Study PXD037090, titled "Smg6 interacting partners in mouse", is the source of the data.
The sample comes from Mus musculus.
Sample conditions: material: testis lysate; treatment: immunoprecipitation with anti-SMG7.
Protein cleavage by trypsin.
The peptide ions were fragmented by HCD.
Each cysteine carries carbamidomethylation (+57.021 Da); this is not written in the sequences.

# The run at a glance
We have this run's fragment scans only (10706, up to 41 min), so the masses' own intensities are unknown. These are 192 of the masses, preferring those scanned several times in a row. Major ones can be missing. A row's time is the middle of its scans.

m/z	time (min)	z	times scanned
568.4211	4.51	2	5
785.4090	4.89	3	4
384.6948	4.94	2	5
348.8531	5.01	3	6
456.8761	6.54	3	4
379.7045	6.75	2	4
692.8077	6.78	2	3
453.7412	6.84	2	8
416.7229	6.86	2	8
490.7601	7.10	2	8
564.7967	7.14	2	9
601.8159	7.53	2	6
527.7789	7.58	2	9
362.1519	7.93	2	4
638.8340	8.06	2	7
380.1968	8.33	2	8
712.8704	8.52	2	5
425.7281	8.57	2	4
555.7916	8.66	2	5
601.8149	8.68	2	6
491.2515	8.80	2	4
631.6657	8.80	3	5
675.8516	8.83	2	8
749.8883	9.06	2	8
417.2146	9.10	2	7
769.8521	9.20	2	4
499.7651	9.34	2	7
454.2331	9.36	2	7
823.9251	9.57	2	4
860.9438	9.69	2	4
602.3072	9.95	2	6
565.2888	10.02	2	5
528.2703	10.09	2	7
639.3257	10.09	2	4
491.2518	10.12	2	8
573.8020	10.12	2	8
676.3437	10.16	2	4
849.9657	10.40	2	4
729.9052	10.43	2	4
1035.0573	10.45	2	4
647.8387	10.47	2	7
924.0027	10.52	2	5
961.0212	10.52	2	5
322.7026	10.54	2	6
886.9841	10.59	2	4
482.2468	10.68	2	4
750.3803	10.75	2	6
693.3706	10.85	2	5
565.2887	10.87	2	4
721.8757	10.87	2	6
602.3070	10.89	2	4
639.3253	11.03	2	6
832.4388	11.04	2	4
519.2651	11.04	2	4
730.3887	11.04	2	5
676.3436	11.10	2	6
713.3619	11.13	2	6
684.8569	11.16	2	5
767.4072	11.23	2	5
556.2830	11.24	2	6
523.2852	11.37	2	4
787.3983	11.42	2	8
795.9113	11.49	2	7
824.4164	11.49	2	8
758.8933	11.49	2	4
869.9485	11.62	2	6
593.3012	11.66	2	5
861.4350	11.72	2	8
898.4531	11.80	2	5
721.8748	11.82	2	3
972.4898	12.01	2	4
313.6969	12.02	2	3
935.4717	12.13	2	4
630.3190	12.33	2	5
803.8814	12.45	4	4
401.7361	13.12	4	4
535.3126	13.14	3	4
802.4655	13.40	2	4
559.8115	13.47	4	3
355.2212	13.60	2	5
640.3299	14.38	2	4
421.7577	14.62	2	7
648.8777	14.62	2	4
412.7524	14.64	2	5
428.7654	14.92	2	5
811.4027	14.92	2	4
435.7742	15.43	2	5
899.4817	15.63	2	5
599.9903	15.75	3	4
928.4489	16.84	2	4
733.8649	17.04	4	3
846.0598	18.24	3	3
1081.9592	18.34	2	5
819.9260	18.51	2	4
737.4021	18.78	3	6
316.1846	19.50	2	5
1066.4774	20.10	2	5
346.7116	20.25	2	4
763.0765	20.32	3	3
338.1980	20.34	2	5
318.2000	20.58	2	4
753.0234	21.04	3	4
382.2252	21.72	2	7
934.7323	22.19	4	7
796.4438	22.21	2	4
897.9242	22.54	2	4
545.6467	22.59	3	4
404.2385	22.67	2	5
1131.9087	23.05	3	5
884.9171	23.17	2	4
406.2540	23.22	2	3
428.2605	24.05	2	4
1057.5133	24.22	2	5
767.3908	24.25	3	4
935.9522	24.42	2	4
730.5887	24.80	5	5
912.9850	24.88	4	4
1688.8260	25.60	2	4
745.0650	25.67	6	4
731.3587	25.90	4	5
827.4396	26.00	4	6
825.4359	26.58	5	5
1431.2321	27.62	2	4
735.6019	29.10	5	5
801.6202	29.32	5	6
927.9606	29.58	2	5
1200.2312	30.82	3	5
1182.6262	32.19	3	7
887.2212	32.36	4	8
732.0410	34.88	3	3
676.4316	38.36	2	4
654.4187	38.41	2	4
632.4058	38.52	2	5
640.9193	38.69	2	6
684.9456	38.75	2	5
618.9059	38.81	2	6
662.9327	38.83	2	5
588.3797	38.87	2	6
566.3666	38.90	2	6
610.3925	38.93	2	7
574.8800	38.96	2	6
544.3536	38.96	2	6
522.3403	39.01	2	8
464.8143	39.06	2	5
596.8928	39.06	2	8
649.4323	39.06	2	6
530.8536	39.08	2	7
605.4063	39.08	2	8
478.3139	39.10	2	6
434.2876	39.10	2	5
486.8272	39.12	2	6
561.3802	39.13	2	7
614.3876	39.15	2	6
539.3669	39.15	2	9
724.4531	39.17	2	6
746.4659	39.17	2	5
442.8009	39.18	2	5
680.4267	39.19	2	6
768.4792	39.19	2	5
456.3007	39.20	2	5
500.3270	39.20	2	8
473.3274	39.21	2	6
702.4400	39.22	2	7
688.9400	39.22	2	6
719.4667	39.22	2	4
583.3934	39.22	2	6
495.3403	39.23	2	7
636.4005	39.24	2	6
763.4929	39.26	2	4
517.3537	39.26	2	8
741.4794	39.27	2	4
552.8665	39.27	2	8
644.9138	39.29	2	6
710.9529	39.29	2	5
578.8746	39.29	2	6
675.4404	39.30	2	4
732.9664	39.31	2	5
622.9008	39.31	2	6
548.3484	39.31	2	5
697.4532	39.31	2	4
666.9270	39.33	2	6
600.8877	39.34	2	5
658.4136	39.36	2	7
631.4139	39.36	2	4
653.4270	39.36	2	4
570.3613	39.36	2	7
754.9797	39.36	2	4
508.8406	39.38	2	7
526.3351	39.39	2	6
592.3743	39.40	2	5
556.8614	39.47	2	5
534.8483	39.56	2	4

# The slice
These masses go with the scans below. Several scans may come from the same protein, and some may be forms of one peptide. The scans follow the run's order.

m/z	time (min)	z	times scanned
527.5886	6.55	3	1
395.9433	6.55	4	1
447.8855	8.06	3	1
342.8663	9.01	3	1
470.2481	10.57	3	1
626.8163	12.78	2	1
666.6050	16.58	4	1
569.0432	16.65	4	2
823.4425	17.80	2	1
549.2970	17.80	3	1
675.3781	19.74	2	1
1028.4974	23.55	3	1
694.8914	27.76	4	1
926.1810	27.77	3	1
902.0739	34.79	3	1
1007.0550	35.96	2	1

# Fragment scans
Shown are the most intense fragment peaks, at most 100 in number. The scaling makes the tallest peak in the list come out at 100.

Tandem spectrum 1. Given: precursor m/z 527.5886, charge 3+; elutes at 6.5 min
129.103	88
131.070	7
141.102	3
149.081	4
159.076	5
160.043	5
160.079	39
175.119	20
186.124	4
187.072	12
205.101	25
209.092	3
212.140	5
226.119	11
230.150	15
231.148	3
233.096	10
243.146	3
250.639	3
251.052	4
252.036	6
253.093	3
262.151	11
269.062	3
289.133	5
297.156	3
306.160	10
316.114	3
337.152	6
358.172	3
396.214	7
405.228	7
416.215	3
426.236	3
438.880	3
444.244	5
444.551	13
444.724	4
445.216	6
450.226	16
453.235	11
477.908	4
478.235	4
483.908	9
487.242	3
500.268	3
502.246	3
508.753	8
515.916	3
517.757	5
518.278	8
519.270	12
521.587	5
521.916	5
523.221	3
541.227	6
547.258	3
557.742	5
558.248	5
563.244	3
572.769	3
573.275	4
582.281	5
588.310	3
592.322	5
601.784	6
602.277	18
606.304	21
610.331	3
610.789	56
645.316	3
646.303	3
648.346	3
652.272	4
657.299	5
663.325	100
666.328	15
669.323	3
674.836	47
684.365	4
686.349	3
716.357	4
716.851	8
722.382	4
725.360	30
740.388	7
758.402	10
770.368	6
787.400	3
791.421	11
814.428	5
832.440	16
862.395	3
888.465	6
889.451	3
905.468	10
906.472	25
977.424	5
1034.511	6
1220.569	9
Assigned peaks:
y6: 663.325
y11^2: 610.789
y12^2: 674.836
y13^2: 725.360
a2: 205.101
y5: 606.304
y1: 175.119
y11-NH3^2: 602.277
y12^3: 450.226
y12-NH3^2: 666.328
internal-TK: 230.150
y4: 519.270
internal-GE: 187.072
y7: 791.421
y8^2: 453.235
y2: 306.160
y8: 905.468
b2: 233.096
y11: 1220.569
y13^3: 483.908
y9-H2O^2: 508.753
y13-NH3^2: 716.851
y7^2: 396.214
y3: 405.228
y11-H2O^2: 601.784
y9: 1034.511
y10^2: 582.281
internal-TK-H2O: 212.140
parent-NH3^3: 521.916
internal-GE-CO: 159.076
parent-H2O^3: 521.587
y9^2: 517.757
y2-NH3: 289.133
y10-H2O^2: 573.275
y13-H2O^2: 716.357
y8-NH3^2: 444.724
internal-KG: 186.124
internal-NK: 243.146
internal-GEE: 316.114
y6-H2O: 645.316
y6-NH3: 646.303
y4-NH3: 502.246
internal-TKGE: 416.215
internal-GSNV: 358.172
b5: 547.258
Possible peptides: {"MTKGEENKGSNVMR": "high, 99%"}

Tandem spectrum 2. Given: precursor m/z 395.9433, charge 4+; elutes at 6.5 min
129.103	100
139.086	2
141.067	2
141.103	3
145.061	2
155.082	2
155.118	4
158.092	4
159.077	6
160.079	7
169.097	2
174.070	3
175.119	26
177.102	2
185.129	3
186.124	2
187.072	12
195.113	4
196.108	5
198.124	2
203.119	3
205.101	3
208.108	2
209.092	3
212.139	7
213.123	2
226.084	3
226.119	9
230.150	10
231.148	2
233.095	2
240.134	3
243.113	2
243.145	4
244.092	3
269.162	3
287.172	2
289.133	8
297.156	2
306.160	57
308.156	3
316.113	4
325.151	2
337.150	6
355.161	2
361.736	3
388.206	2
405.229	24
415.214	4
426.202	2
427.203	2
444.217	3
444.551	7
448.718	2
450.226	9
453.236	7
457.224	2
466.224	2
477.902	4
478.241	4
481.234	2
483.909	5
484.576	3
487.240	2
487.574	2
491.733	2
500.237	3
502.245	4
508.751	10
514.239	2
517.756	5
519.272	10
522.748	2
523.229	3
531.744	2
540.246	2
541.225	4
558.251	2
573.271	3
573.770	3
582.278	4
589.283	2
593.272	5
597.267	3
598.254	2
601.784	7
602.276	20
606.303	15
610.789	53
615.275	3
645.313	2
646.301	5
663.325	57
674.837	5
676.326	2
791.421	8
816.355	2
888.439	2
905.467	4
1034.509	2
Same neutral mass as scan 1, in a different charge state and at about the same time. Recurring here: scan 1's y8^2, y9, y9^2, y10^2, y11^2, y12^2, y12^3 and y13^3.
Assigned peaks:
y2: 306.160
y6: 663.325
y11^2: 610.789
y1: 175.119
y3: 405.229
y11-NH3^2: 602.276
y5: 606.303
internal-GE: 187.072
internal-TK: 230.150
y9-H2O^2: 508.751
y4: 519.272
y12^3: 450.226
y2-NH3: 289.133
y7: 791.421
internal-TK-H2O: 212.139
y8^2: 453.236
y11-H2O^2: 601.784
internal-GE-CO: 159.077
y12^2: 674.837
y6-NH3: 646.301
y13^3: 483.909
y9^2: 517.756
internal-GEE: 316.113
y1-NH3: 158.092
internal-NK: 243.145
y8: 905.467
y10^2: 582.278
y4-NH3: 502.245
a2: 205.101
y10-NH3^2: 573.770
internal-TKG-H2O: 269.162
y3^2: 203.119
y10-H2O^2: 573.271
internal-EN: 244.092
internal-EN-H2O: 226.084
y6-H2O: 645.313
internal-KG: 186.124
b2: 233.095
b10^2: 531.744
y9: 1034.509
y3-NH3: 388.206
b10-H2O^2: 522.748
y5-NH3: 589.283
y8-NH3: 888.439
internal-TKG: 287.172
internal-GS: 145.061
Possible peptides: {"MTKGEENKGSNVMR": "high, 99%"}

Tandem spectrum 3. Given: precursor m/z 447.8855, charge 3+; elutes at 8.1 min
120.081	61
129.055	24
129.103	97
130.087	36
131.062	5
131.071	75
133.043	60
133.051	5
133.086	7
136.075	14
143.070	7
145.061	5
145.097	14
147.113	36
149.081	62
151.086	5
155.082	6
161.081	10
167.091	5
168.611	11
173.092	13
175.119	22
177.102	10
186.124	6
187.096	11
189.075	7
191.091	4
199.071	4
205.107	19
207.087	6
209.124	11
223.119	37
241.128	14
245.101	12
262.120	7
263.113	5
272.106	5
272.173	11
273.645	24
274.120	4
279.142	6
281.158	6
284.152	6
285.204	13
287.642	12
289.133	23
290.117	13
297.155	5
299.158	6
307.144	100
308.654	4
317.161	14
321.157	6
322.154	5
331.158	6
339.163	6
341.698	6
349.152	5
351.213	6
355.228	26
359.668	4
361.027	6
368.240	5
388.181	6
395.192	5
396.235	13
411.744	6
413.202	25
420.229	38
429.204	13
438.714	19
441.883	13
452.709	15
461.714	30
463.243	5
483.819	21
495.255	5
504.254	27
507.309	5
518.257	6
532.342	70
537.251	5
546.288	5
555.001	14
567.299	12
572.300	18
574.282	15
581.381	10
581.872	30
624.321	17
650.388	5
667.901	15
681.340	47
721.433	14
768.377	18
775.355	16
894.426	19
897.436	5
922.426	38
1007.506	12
Assigned peaks:
y2: 307.144
y1-H2O: 129.103
imm. F: 120.081
imm. C(cam): 133.043
y6: 681.340
b8: 922.426
y3: 420.229
b3^2: 223.119
y1-NH3: 130.087
y1: 147.113
b8^2: 461.714
y2-H2O: 289.133
a8: 894.426
y7: 768.377
y5: 624.321
b7: 775.355
b4: 574.282
b8-H2O^2: 452.709
b2: 285.204
parent-H2O^3: 441.883
y2-NH3: 290.117
y4: 567.299
b4^2: 287.642
internal-GGF: 262.120
b9^2: 518.257
b7^2: 388.181
b5^2: 331.158
y4^2: 284.152
internal-SGGF: 349.152
b5-H2O^2: 322.154
b6^2: 359.668
Possible peptides: {"RKCESGGFICK": "high, 99%"}

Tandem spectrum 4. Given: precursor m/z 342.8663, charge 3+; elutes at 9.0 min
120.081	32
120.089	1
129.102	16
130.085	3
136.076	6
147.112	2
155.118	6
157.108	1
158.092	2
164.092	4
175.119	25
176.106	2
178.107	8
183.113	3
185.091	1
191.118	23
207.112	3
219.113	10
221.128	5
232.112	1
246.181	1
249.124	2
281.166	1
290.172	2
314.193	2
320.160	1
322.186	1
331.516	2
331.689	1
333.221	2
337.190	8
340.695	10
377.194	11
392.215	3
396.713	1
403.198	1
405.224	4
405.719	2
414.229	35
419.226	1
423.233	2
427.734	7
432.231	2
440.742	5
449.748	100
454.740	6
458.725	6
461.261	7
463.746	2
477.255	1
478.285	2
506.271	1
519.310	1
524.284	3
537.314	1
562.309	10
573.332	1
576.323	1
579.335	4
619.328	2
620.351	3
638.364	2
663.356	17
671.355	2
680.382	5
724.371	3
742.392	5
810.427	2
Assigned peaks:
y7^2: 449.748
y6^2: 414.229
imm. F: 120.081
y1: 175.119
internal-AF-CO: 191.118
y5-NH3: 663.356
y4-NH3: 562.309
internal-AF: 219.113
y5^2: 340.695
parent-NH3^3: 337.190
y3-NH3: 461.261
y7-H2O^2: 440.742
y5: 680.382
internal-FT-CO: 221.128
y6-H2O^2: 405.224
y4: 579.335
b2-NH3: 183.113
internal-FT: 249.124
y4^2: 290.172
y6-NH3: 810.427
y6-NH3^2: 405.719
y3: 478.285
y2-NH3: 314.193
y1-NH3: 158.092
internal-TTFR: 506.271
internal-AFT: 320.160
y5-H2O^2: 331.689
y1-H2O: 157.108
y4-H2O^2: 281.166
Possible peptides: {"KAFTTFRR": "high, 99%"}

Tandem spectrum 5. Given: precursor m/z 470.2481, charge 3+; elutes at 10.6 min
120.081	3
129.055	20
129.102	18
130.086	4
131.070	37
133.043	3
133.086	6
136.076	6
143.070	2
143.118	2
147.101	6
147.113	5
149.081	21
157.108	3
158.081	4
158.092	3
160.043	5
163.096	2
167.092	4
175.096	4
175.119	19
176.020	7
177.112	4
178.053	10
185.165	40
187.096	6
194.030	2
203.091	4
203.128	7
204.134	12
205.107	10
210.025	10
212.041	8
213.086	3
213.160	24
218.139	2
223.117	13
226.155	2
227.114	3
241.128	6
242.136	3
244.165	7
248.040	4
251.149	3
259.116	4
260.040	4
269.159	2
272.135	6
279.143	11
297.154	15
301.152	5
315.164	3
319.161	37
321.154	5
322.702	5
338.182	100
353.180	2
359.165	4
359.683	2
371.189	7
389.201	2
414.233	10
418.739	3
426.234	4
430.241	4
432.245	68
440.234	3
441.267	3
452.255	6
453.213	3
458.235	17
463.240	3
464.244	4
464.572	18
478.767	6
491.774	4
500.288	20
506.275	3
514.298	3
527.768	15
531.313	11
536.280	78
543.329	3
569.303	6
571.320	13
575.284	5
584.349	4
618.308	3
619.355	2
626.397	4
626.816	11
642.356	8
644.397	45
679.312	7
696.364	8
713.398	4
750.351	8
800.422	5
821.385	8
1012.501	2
Assigned peaks:
y2: 338.182
b10^2: 536.280
y1: 175.119
parent-NH3^3: 464.572
b4: 458.235
b10-NH3^2: 527.768
b5: 571.320
y11^2: 626.816
b7-NH3: 696.364
b6: 642.356
y7-NH3: 821.385
y6-NH3: 750.351
y5-NH3: 679.312
imm. Y: 136.076
b9^2: 478.767
y10^2: 569.303
b2: 272.135
b8: 800.422
y2-NH3: 321.154
b7: 713.398
b3: 359.165
parent-H2O^3: 464.244
a4: 430.241
y3: 453.213
y1-H2O: 157.108
y1-NH3: 158.092
y11-NH3^2: 618.308
Possible peptides: {"RDSVLAASRDYR": "high, 99%"}

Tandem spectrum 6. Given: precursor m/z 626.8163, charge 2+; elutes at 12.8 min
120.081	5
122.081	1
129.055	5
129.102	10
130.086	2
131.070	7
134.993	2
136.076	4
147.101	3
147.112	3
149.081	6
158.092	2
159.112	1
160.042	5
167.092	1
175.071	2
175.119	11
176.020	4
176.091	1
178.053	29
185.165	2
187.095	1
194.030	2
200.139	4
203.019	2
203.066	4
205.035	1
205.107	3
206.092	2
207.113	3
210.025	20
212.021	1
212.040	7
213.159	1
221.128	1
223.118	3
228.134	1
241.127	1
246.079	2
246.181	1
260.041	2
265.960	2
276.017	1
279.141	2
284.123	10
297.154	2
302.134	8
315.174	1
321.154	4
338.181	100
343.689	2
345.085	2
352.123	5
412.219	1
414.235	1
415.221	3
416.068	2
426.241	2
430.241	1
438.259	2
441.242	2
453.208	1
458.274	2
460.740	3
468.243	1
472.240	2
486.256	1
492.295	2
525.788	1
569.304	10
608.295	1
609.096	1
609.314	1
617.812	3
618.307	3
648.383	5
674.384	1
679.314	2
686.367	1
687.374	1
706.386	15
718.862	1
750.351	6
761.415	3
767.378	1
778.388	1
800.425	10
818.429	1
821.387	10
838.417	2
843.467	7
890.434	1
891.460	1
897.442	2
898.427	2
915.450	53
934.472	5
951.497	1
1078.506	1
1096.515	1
Against scan 5, this peptide measures about 156.10 Da lighter. Shared peaks include that scan's y1, y2, y3 and y10^2. Moved by the same mass: scan 5's b3 to 203.066 (b2 here), b4 to 302.134 (b3 here), b5 to 415.221 (b4 here), b6 to 486.256 (b5 here).
Assigned peaks:
y2: 338.181
b9: 915.450
y1: 175.119
b8: 800.425
y7-NH3: 821.387
y10^2: 569.304
b3-H2O: 284.123
b3: 302.134
y6-NH3: 750.351
y8-NH3: 934.472
imm. Y: 136.076
b2: 203.066
y2-NH3: 321.154
parent-NH3^2: 618.307
parent-H2O^2: 617.812
b4: 415.221
y5-NH3: 679.314
y7: 838.417
internal-VL-CO: 185.165
b9-H2O: 897.442
b9-NH3: 898.427
y1-NH3: 158.092
a2: 175.071
y6: 767.378
internal-VL: 213.159
b10: 1078.506
y8: 951.497
y9^2: 525.788
b5: 486.256
b5-H2O: 468.243
y3: 453.208
y4: 609.314
Possible peptides: {"DSVLAASRDYR": "high, 99%"}

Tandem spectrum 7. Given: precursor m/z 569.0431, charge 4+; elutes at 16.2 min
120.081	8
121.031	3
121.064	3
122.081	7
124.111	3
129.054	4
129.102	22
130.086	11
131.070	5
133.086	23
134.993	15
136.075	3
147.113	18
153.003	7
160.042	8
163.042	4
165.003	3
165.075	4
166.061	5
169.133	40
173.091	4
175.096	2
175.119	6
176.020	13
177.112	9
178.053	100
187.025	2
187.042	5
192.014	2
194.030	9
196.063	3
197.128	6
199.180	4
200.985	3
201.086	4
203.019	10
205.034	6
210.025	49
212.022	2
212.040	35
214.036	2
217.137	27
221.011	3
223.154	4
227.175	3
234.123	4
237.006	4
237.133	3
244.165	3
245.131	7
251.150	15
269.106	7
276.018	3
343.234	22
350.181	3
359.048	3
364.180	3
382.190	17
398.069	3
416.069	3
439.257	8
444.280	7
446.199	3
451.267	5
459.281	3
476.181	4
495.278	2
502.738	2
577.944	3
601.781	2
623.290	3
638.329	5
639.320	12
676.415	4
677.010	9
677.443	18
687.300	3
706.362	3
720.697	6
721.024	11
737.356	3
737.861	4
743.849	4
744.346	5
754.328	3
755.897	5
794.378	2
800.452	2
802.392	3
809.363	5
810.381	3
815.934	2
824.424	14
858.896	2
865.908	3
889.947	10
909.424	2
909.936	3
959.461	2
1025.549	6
Assigned peaks:
a2: 217.137
y3: 343.234
y1-H2O: 129.102
y1: 147.113
b6^2: 382.190
y14^2: 824.424
y16^3: 639.320
y1-NH3: 130.086
y15^2: 889.947
y17^3: 677.010
b2: 245.131
y4: 444.280
y18^3: 720.697
y9: 1025.549
y13^2: 755.897
b12^2+i: 737.861
b14^2: 865.908
b12^2: 737.356
y12^2: 706.362
b8-H2O: 959.461
b4: 495.278
y7: 800.452
Possible peptides: {"LMLHMHVDRDPQEQVTPVK": "high, 99%"}

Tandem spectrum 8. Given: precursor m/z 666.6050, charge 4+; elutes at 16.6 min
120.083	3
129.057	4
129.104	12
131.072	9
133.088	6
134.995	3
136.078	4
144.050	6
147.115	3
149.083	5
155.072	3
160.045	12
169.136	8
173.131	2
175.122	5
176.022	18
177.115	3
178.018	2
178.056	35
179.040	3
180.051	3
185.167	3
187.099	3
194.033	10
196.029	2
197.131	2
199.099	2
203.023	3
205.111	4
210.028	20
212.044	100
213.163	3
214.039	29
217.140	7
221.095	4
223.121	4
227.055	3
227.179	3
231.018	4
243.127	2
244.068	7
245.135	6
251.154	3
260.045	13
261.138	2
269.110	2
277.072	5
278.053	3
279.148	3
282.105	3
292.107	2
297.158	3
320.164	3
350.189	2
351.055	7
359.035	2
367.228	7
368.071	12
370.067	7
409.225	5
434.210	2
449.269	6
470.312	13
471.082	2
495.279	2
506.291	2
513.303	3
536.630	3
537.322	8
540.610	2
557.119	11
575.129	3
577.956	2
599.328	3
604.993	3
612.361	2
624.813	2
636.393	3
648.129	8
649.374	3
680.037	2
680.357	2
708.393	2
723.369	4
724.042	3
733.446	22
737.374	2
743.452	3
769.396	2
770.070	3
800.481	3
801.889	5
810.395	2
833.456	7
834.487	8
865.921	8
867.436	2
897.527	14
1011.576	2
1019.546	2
Against scan 7, the neutral mass is about 390.25 Da heavier. Shared peaks include scan 7's b2, b4 and b14^2. Shifted by that mass, divided by the ion's charge: scan 7's y14^2 to 1019.546 (y17^2 here), y16^3 to 769.396 (y19^3 here).
Assigned peaks:
y6: 733.446
b14^2: 865.921
y7: 834.487
y4: 537.322
a2: 217.140
y6^2: 367.228
b2: 245.135
y3: 409.225
b13^2: 801.889
y1: 175.122
imm. Y: 136.078
y5: 636.393
y19^3: 769.396
y12^2: 708.393
b12^2: 737.374
b10^2: 624.813
y17^3: 680.037
y17^2: 1019.546
b4: 495.279
Possible peptides: {"LMLHMHVDRDPQEQVTPVKYAR": "fairly high, 90%"}

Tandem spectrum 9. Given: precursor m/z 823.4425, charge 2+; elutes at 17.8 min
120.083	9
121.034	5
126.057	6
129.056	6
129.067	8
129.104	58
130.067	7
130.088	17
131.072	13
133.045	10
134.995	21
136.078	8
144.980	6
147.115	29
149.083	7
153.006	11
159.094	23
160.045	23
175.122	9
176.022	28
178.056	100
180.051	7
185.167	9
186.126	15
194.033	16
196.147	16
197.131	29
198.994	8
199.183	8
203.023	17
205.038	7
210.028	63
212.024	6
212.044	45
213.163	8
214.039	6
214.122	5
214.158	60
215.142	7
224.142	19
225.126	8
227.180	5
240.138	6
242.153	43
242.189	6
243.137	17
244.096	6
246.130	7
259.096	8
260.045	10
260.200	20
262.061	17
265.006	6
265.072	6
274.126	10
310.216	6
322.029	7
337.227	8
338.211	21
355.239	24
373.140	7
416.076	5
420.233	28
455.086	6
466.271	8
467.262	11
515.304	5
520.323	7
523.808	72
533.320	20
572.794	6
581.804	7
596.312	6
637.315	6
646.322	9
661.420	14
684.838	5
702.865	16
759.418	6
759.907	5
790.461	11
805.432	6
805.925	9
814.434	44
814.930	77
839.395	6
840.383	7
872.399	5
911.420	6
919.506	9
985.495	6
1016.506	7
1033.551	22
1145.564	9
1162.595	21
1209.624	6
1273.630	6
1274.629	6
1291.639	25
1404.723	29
Assigned peaks:
parent-NH3^2: 814.930
a2: 214.158
y1-H2O: 129.104
parent-H2O^2: 814.434
b2: 242.153
y1: 147.115
y11: 1404.723
y3: 420.233
y10: 1291.639
b3: 355.239
y8: 1033.551
b3-NH3: 338.211
y9: 1162.595
y2: 260.200
y4: 533.320
b2-H2O: 224.142
internal-LE: 243.137
y1-NH3: 130.088
y11^2: 702.865
y5: 661.420
y6: 790.461
b4-NH3: 467.262
imm. C(cam): 133.045
internal-LC: 274.126
y9-NH3: 1145.564
y10^2: 646.322
y7: 919.506
b2-NH3: 225.126
b3-H2O: 337.227
internal-EE: 259.096
b4-H2O: 466.271
internal-LL-CO: 199.183
internal-LC-CO: 246.130
internal-EEN: 373.140
internal-LE-CO: 215.142
y9^2: 581.804
y10-H2O+i: 1274.629
b7-NH3: 839.395
y10-H2O^2: 637.315
y2-H2O: 242.189
y10-H2O: 1273.630
internal-EN: 244.096
y9-H2O^2: 572.794
b10-NH3: 1209.624
y4-H2O: 515.304
b11-H2O^2: 684.838
internal-LL: 227.180
Possible peptides: {"QLLEENEEKLCIK": "fairly high, 90%"}

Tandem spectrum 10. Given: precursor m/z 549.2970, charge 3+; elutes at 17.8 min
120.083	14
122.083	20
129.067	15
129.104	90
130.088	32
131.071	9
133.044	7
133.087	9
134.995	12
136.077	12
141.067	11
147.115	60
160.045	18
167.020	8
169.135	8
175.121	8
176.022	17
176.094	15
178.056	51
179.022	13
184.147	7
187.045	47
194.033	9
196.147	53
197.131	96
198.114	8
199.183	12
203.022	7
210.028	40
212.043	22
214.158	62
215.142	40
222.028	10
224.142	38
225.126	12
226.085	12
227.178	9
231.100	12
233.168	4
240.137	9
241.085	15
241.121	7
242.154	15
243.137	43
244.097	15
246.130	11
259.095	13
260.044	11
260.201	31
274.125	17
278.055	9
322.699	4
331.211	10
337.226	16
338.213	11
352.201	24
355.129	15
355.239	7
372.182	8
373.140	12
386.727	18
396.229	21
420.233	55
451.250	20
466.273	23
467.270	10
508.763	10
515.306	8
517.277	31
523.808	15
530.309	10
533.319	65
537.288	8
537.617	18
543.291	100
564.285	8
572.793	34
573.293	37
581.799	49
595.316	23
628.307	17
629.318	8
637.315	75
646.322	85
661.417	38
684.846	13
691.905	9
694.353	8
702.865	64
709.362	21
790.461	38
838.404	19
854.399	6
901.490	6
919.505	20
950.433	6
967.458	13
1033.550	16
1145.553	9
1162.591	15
Same neutral mass as scan 9, at another charge and at about the same time. The peaks in common include scan 9's y5, y6, y7, y8, y9, y9^2, y10^2 and y11^2.
Assigned peaks:
parent-H2O^3: 543.291
y1-H2O: 129.104
y10^2: 646.322
y10-H2O^2: 637.315
y4: 533.319
y11^2: 702.865
a2: 214.158
y1: 147.115
y3: 420.233
y9^2: 581.799
internal-LE: 243.137
internal-LE-CO: 215.142
y5: 661.417
y6: 790.461
b2-H2O: 224.142
y9-H2O^2+i: 573.293
y9-H2O^2: 572.793
y1-NH3: 130.088
y8^2: 517.277
y2: 260.201
b5-H2O: 595.316
b4-H2O: 466.273
b6-H2O: 709.362
y7-H2O^2: 451.250
y7: 919.505
b7-H2O: 838.404
y6-H2O^2: 386.727
internal-LC: 274.125
y8: 1033.550
b3-H2O: 337.226
b2: 242.154
y9: 1162.591
internal-EN: 244.097
internal-EEN-H2O: 355.129
internal-EE-H2O: 241.085
b8-H2O: 967.458
internal-EE: 259.095
internal-LL-CO: 199.183
internal-EEN: 373.140
b2-NH3: 225.126
internal-EN-H2O: 226.085
internal-EE-CO: 231.100
b3-NH3: 338.213
internal-LC-CO: 246.130
y8-NH3^2: 508.763
y5^2: 331.211
internal-LL: 227.178
y11-NH3^2: 694.353
internal-LEE: 372.182
y4-H2O: 515.306
b3: 355.239
imm. C(cam): 133.044
y7-H2O: 901.490
y5-NH3^2: 322.699
Possible peptides: {"QLLEENEEKLCIK": "fairly high, 90%"}

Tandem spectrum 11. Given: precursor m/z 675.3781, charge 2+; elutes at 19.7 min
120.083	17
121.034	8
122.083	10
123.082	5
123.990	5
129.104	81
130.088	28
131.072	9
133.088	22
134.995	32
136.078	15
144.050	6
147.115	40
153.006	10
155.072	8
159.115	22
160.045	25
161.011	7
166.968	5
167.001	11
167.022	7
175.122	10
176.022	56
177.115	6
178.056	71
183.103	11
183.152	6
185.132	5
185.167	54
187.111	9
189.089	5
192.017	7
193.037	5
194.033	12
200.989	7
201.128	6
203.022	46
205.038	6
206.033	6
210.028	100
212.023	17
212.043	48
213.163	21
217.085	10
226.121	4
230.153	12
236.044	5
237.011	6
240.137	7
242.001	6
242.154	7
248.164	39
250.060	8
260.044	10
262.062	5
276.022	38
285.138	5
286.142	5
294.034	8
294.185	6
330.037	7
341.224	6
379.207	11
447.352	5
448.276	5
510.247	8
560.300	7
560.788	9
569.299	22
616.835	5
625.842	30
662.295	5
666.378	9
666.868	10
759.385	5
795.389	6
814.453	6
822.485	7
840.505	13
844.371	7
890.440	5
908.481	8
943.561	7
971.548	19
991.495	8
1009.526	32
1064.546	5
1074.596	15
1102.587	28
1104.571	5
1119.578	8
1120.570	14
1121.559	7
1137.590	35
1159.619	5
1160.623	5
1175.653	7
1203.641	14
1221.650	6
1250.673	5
Assigned peaks:
y1-H2O: 129.104
a2: 185.167
y1: 147.115
y2: 248.164
y9: 1137.590
y8: 1009.526
y10^2: 625.842
b9: 1102.587
y1-NH3: 130.088
y9^2: 569.299
b2: 213.163
b8: 971.548
a9: 1074.596
b10: 1203.641
y9-NH3: 1120.570
b7: 840.505
y2-H2O: 230.153
y3: 379.207
parent-NH3^2: 666.868
y9-NH3^2: 560.788
y4: 510.247
y7: 908.481
y9-H2O: 1119.578
b3: 341.224
y6: 795.389
y10: 1250.673
y10-H2O^2: 616.835
Possible peptides: {"VLQTLREMMTK": "fairly high, 90%"}

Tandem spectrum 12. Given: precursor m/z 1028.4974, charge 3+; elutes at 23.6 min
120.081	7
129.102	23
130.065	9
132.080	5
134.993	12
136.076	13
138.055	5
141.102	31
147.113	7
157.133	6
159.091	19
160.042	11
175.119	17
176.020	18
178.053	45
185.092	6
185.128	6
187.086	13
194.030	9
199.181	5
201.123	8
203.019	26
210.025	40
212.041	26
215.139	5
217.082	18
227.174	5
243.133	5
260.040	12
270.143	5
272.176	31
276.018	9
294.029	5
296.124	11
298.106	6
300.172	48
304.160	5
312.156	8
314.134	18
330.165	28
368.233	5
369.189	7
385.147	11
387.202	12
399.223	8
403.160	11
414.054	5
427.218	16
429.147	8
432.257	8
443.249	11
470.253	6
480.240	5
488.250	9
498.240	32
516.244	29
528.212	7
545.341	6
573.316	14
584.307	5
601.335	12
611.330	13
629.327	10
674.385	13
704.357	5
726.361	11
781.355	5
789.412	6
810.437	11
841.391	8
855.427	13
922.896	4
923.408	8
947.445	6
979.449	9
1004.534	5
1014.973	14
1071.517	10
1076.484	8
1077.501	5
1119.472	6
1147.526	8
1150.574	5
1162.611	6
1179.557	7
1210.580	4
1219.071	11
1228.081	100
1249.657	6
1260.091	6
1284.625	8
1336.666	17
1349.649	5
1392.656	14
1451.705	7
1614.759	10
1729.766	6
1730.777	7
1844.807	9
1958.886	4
Assigned peaks:
y22^2: 1228.081
b2: 300.172
b4-H2O: 498.240
a2: 272.176
b4: 516.244
internal-SEI: 330.165
imm. W: 159.091
internal-PSE: 314.134
internal-SE: 217.082
y12: 1336.666
y1: 175.119
internal-SEIP: 427.218
y25^2: 1392.656
y18^2: 1014.973
imm. Y: 136.076
b5-H2O: 611.330
y5: 674.385
b3: 387.202
a5: 601.335
internal-WSE: 403.160
internal-PSE-H2O: 296.124
y22-H2O^2: 1219.071
y13^2: 726.361
b5: 629.327
y19^2: 1071.517
y14: 1614.759
y16: 1844.807
y17^2: 979.449
a4: 488.250
y3: 432.257
internal-SEI-H2O: 312.156
y23^2: 1284.625
b3-H2O: 369.189
y13: 1451.705
y15+i: 1730.777
y21^2: 1179.557
y4: 545.341
y6: 789.412
y10: 1162.611
y15: 1729.766
internal-PS: 185.092
internal-IA-CO: 157.133
internal-IA: 185.128
y11: 1249.657
y8: 1004.534
internal-EI: 243.133
y2: 304.160
internal-EI-CO: 215.139
y16^2: 922.896
Possible peptides: {"LWSEIPSEIAIDDYDSSGTSKDEIKER": "high, 99%"}

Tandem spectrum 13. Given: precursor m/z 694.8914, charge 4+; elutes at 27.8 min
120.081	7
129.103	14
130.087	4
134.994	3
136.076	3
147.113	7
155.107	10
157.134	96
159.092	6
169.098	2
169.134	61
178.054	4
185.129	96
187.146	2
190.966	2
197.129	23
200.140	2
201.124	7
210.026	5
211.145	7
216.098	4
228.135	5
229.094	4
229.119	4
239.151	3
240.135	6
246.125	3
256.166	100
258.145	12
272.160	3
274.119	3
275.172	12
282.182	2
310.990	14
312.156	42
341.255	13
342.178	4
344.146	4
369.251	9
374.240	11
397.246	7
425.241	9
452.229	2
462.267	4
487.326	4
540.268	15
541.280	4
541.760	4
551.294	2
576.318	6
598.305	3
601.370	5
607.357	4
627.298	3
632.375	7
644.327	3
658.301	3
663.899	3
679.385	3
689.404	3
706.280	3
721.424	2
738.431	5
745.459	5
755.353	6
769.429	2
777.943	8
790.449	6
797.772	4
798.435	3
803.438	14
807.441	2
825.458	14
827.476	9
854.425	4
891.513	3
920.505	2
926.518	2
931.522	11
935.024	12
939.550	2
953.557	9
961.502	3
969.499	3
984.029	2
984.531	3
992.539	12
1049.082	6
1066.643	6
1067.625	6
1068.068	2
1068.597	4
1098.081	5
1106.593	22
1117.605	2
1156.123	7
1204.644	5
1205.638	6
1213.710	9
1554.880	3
Assigned peaks:
b3: 256.166
b2: 185.129
a2: 157.134
internal-PV-CO: 169.134
internal-PVD: 312.156
internal-PV: 197.129
y19^2: 1106.593
internal-PVDLD: 540.268
y7: 825.458
y21^3: 803.438
y1-H2O: 129.103
a4: 341.255
y2-NH3: 258.145
y2: 275.172
y16^2: 935.024
y17^2: 992.539
y3: 374.240
y8: 953.557
y10: 1213.710
y14^2: 827.476
b4: 369.251
internal-IPVD: 425.241
y13^2: 777.943
y1: 147.113
internal-IP: 211.145
y20^2: 1156.123
internal-DL-CO: 201.124
imm. F: 120.081
y18^2: 1049.082
y9: 1066.643
b12-NH3: 1205.638
y21^2: 1204.644
internal-QV: 228.135
y19-NH3^2: 1098.081
y5: 601.370
y6: 738.431
internal-DL: 229.119
internal-QVN: 342.178
y10^2: 607.357
internal-NN: 229.094
internal-SQ: 216.098
y1-NH3: 130.087
internal-DLD: 344.146
y4: 487.326
y13: 1554.880
y17-NH3^2+i: 984.531
y15^2: 891.513
internal-PVDLDS: 627.298
y11^2: 663.899
y13-NH3^2: 769.429
y16-NH3^2: 926.518
internal-SHNI: 452.229
internal-QV-CO: 200.140
y17-NH3^2: 984.029
internal-AIP: 282.182
Possible peptides: {"AIAIPVDLDSQVNNLFLKSHNIVQK": "high, 99%"}

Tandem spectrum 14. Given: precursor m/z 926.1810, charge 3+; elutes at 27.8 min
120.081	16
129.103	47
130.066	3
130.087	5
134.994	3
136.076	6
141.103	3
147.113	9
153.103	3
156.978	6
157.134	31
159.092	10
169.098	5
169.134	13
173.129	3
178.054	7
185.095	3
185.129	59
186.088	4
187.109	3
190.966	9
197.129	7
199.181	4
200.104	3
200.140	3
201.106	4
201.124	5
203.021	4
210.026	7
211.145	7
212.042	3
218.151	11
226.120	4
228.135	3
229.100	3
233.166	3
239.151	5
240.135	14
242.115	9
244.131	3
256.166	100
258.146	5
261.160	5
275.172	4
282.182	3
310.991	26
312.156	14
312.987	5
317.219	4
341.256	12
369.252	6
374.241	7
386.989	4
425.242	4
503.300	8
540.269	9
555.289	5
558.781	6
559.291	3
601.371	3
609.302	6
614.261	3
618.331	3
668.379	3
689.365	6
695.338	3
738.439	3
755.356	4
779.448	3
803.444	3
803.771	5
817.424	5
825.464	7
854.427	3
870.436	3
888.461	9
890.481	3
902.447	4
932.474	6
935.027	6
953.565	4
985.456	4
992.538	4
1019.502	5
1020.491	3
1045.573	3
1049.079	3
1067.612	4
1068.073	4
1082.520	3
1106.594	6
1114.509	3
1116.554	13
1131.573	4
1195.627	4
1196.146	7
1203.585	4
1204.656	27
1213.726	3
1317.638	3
The same neutral mass as scan 13, in a different charge state and at about the same time. Shared peaks include that scan's y5, y7, y8, y16^2, y17^2, y18^2, y19^2 and y21^2.
Assigned peaks:
b3: 256.166
b2: 185.129
y1-H2O: 129.103
a2: 157.134
y21^2: 1204.656
imm. F: 120.081
internal-PVD: 312.156
internal-PV-CO: 169.134
a4: 341.256
y1: 147.113
internal-PVDLD: 540.269
y7: 825.464
internal-PV: 197.129
internal-IP: 211.145
y21-NH3^2: 1196.146
y3: 374.241
y19^2: 1106.594
b4: 369.252
y16^2: 935.027
y1-NH3: 130.087
internal-LF: 261.160
y2-NH3: 258.146
y8: 953.565
y2: 275.172
internal-IPVD: 425.242
y17^2: 992.538
internal-QV: 228.135
internal-LF-CO: 233.166
internal-AIP: 282.182
y18^2: 1049.079
internal-QV-CO: 200.140
y5: 601.371
Possible peptides: {"AIAIPVDLDSQVNNLFLKSHNIVQK": "high, 99%"}

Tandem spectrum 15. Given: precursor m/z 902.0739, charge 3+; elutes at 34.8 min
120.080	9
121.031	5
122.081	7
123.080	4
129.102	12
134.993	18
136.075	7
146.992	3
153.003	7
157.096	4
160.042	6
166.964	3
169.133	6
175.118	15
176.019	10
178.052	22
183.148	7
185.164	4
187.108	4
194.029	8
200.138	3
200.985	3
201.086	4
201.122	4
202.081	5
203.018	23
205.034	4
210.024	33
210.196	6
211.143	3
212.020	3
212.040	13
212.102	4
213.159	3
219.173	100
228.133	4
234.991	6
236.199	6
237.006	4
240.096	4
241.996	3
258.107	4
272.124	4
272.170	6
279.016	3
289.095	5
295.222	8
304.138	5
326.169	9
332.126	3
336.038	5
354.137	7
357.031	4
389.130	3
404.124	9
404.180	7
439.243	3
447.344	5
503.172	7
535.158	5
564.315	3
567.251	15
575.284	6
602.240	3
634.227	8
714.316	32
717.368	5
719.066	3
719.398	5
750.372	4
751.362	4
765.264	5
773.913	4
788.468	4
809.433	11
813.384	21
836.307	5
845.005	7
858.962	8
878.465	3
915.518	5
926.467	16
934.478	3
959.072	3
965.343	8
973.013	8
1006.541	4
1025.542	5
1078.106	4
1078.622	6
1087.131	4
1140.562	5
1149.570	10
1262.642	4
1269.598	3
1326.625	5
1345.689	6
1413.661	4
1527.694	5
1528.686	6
Assigned peaks:
y5: 714.316
y6: 813.384
y7: 926.467
y4: 567.251
y1: 175.118
b3: 404.124
imm. F: 120.080
b5: 634.227
b8: 965.343
imm. Y: 136.075
y3: 404.180
y13+i: 1528.686
y11: 1326.625
y8: 1025.542
y13: 1527.694
b6: 765.264
b7: 836.307
b4: 535.158
y9: 1140.562
b2: 289.095
y12: 1413.661
internal-SGED: 389.130
y10: 1269.598
internal-MAE: 332.126
Possible peptides: {"CQDMVMAELVNSGEDVLVFYNDR": "high, 99%"}

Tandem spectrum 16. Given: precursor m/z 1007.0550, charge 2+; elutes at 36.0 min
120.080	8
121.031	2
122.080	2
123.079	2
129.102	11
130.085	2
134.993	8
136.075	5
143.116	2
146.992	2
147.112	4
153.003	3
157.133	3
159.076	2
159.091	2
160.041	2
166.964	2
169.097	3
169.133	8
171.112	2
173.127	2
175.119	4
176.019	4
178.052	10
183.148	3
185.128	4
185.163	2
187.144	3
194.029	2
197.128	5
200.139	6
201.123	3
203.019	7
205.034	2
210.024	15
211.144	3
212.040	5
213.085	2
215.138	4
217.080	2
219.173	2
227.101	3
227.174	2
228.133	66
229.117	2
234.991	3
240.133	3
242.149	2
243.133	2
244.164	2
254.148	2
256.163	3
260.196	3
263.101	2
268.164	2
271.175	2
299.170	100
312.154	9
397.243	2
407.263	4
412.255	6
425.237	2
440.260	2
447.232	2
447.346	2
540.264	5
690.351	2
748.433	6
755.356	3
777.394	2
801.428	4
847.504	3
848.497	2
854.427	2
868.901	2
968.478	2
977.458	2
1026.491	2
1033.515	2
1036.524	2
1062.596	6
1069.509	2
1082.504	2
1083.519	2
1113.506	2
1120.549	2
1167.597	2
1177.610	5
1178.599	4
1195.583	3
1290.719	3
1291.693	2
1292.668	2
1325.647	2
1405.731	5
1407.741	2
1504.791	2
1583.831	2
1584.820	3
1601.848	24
Assigned peaks:
b3: 299.170
b2: 228.133
y14: 1601.848
y1-H2O: 129.102
internal-PVD: 312.154
imm. F: 120.080
internal-PV-CO: 169.133
y9: 1062.596
b4: 412.255
y6: 748.433
a2: 200.139
y12: 1405.731
internal-PV: 197.128
internal-PVDLD: 540.264
y10: 1177.610
y3: 407.263
y1: 147.112
y14^2: 801.428
internal-IA: 185.128
internal-DL-CO: 201.123
internal-IP-CO: 183.148
internal-IP: 211.144
y7: 847.504
internal-IA-CO: 157.133
y2: 260.196
y14-NH3: 1584.820
internal-IPVD: 425.237
y1-NH3: 130.085
internal-DL: 229.117
a3: 271.175
y14-H2O: 1583.831
y13: 1504.791
Possible peptides: {"[Carbamyl]-AIAIPVDLDSQVNNLFLK": "fairly high, 85%"}

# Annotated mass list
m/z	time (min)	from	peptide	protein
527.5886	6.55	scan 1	MTKGEENKGSNVMR	Itpr1
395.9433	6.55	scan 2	MTKGEENKGSNVMR	Itpr1
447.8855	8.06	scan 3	RKCESGGFICK	Itpr1
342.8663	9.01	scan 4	KAFTTFRR	Itpr1
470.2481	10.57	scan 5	RDSVLAASRDYR	Itpr1
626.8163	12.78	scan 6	DSVLAASRDYR	Itpr1
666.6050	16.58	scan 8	LMLHMHVDRDPQEQVTPVKYAR	Itpr1
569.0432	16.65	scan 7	LMLHMHVDRDPQEQVTPVK	Itpr1
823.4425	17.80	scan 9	QLLEENEEKLCIK	Itpr1
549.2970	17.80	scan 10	QLLEENEEKLCIK	Itpr1
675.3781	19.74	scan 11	VLQTLREMMTK	Itpr1
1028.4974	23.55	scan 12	LWSEIPSEIAIDDYDSSGTSKDEIKER	Itpr1
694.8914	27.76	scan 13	AIAIPVDLDSQVNNLFLKSHNIVQK	Itpr1
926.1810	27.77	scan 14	AIAIPVDLDSQVNNLFLKSHNIVQK	Itpr1
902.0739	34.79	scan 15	CQDMVMAELVNSGEDVLVFYNDR	Itpr1
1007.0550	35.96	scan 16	[Carbamyl]-AIAIPVDLDSQVNNLFLK	Itpr1

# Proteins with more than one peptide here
- Scans 1, 2, 3, 4, 5, 6, 7, 8, 9, 10, 11, 12, 13, 14, 15 and 16: 13 peptides of Inositol 1,4,5-trisphosphate-gated calcium channel ITPR1 (Itpr1, P11881). These scans cover residues 784-832, 909-922, 1326-1348, 1547-1571, 1586-1597, 1644-1654, 1661-1684 and 1924-1931 of its 2749 residues.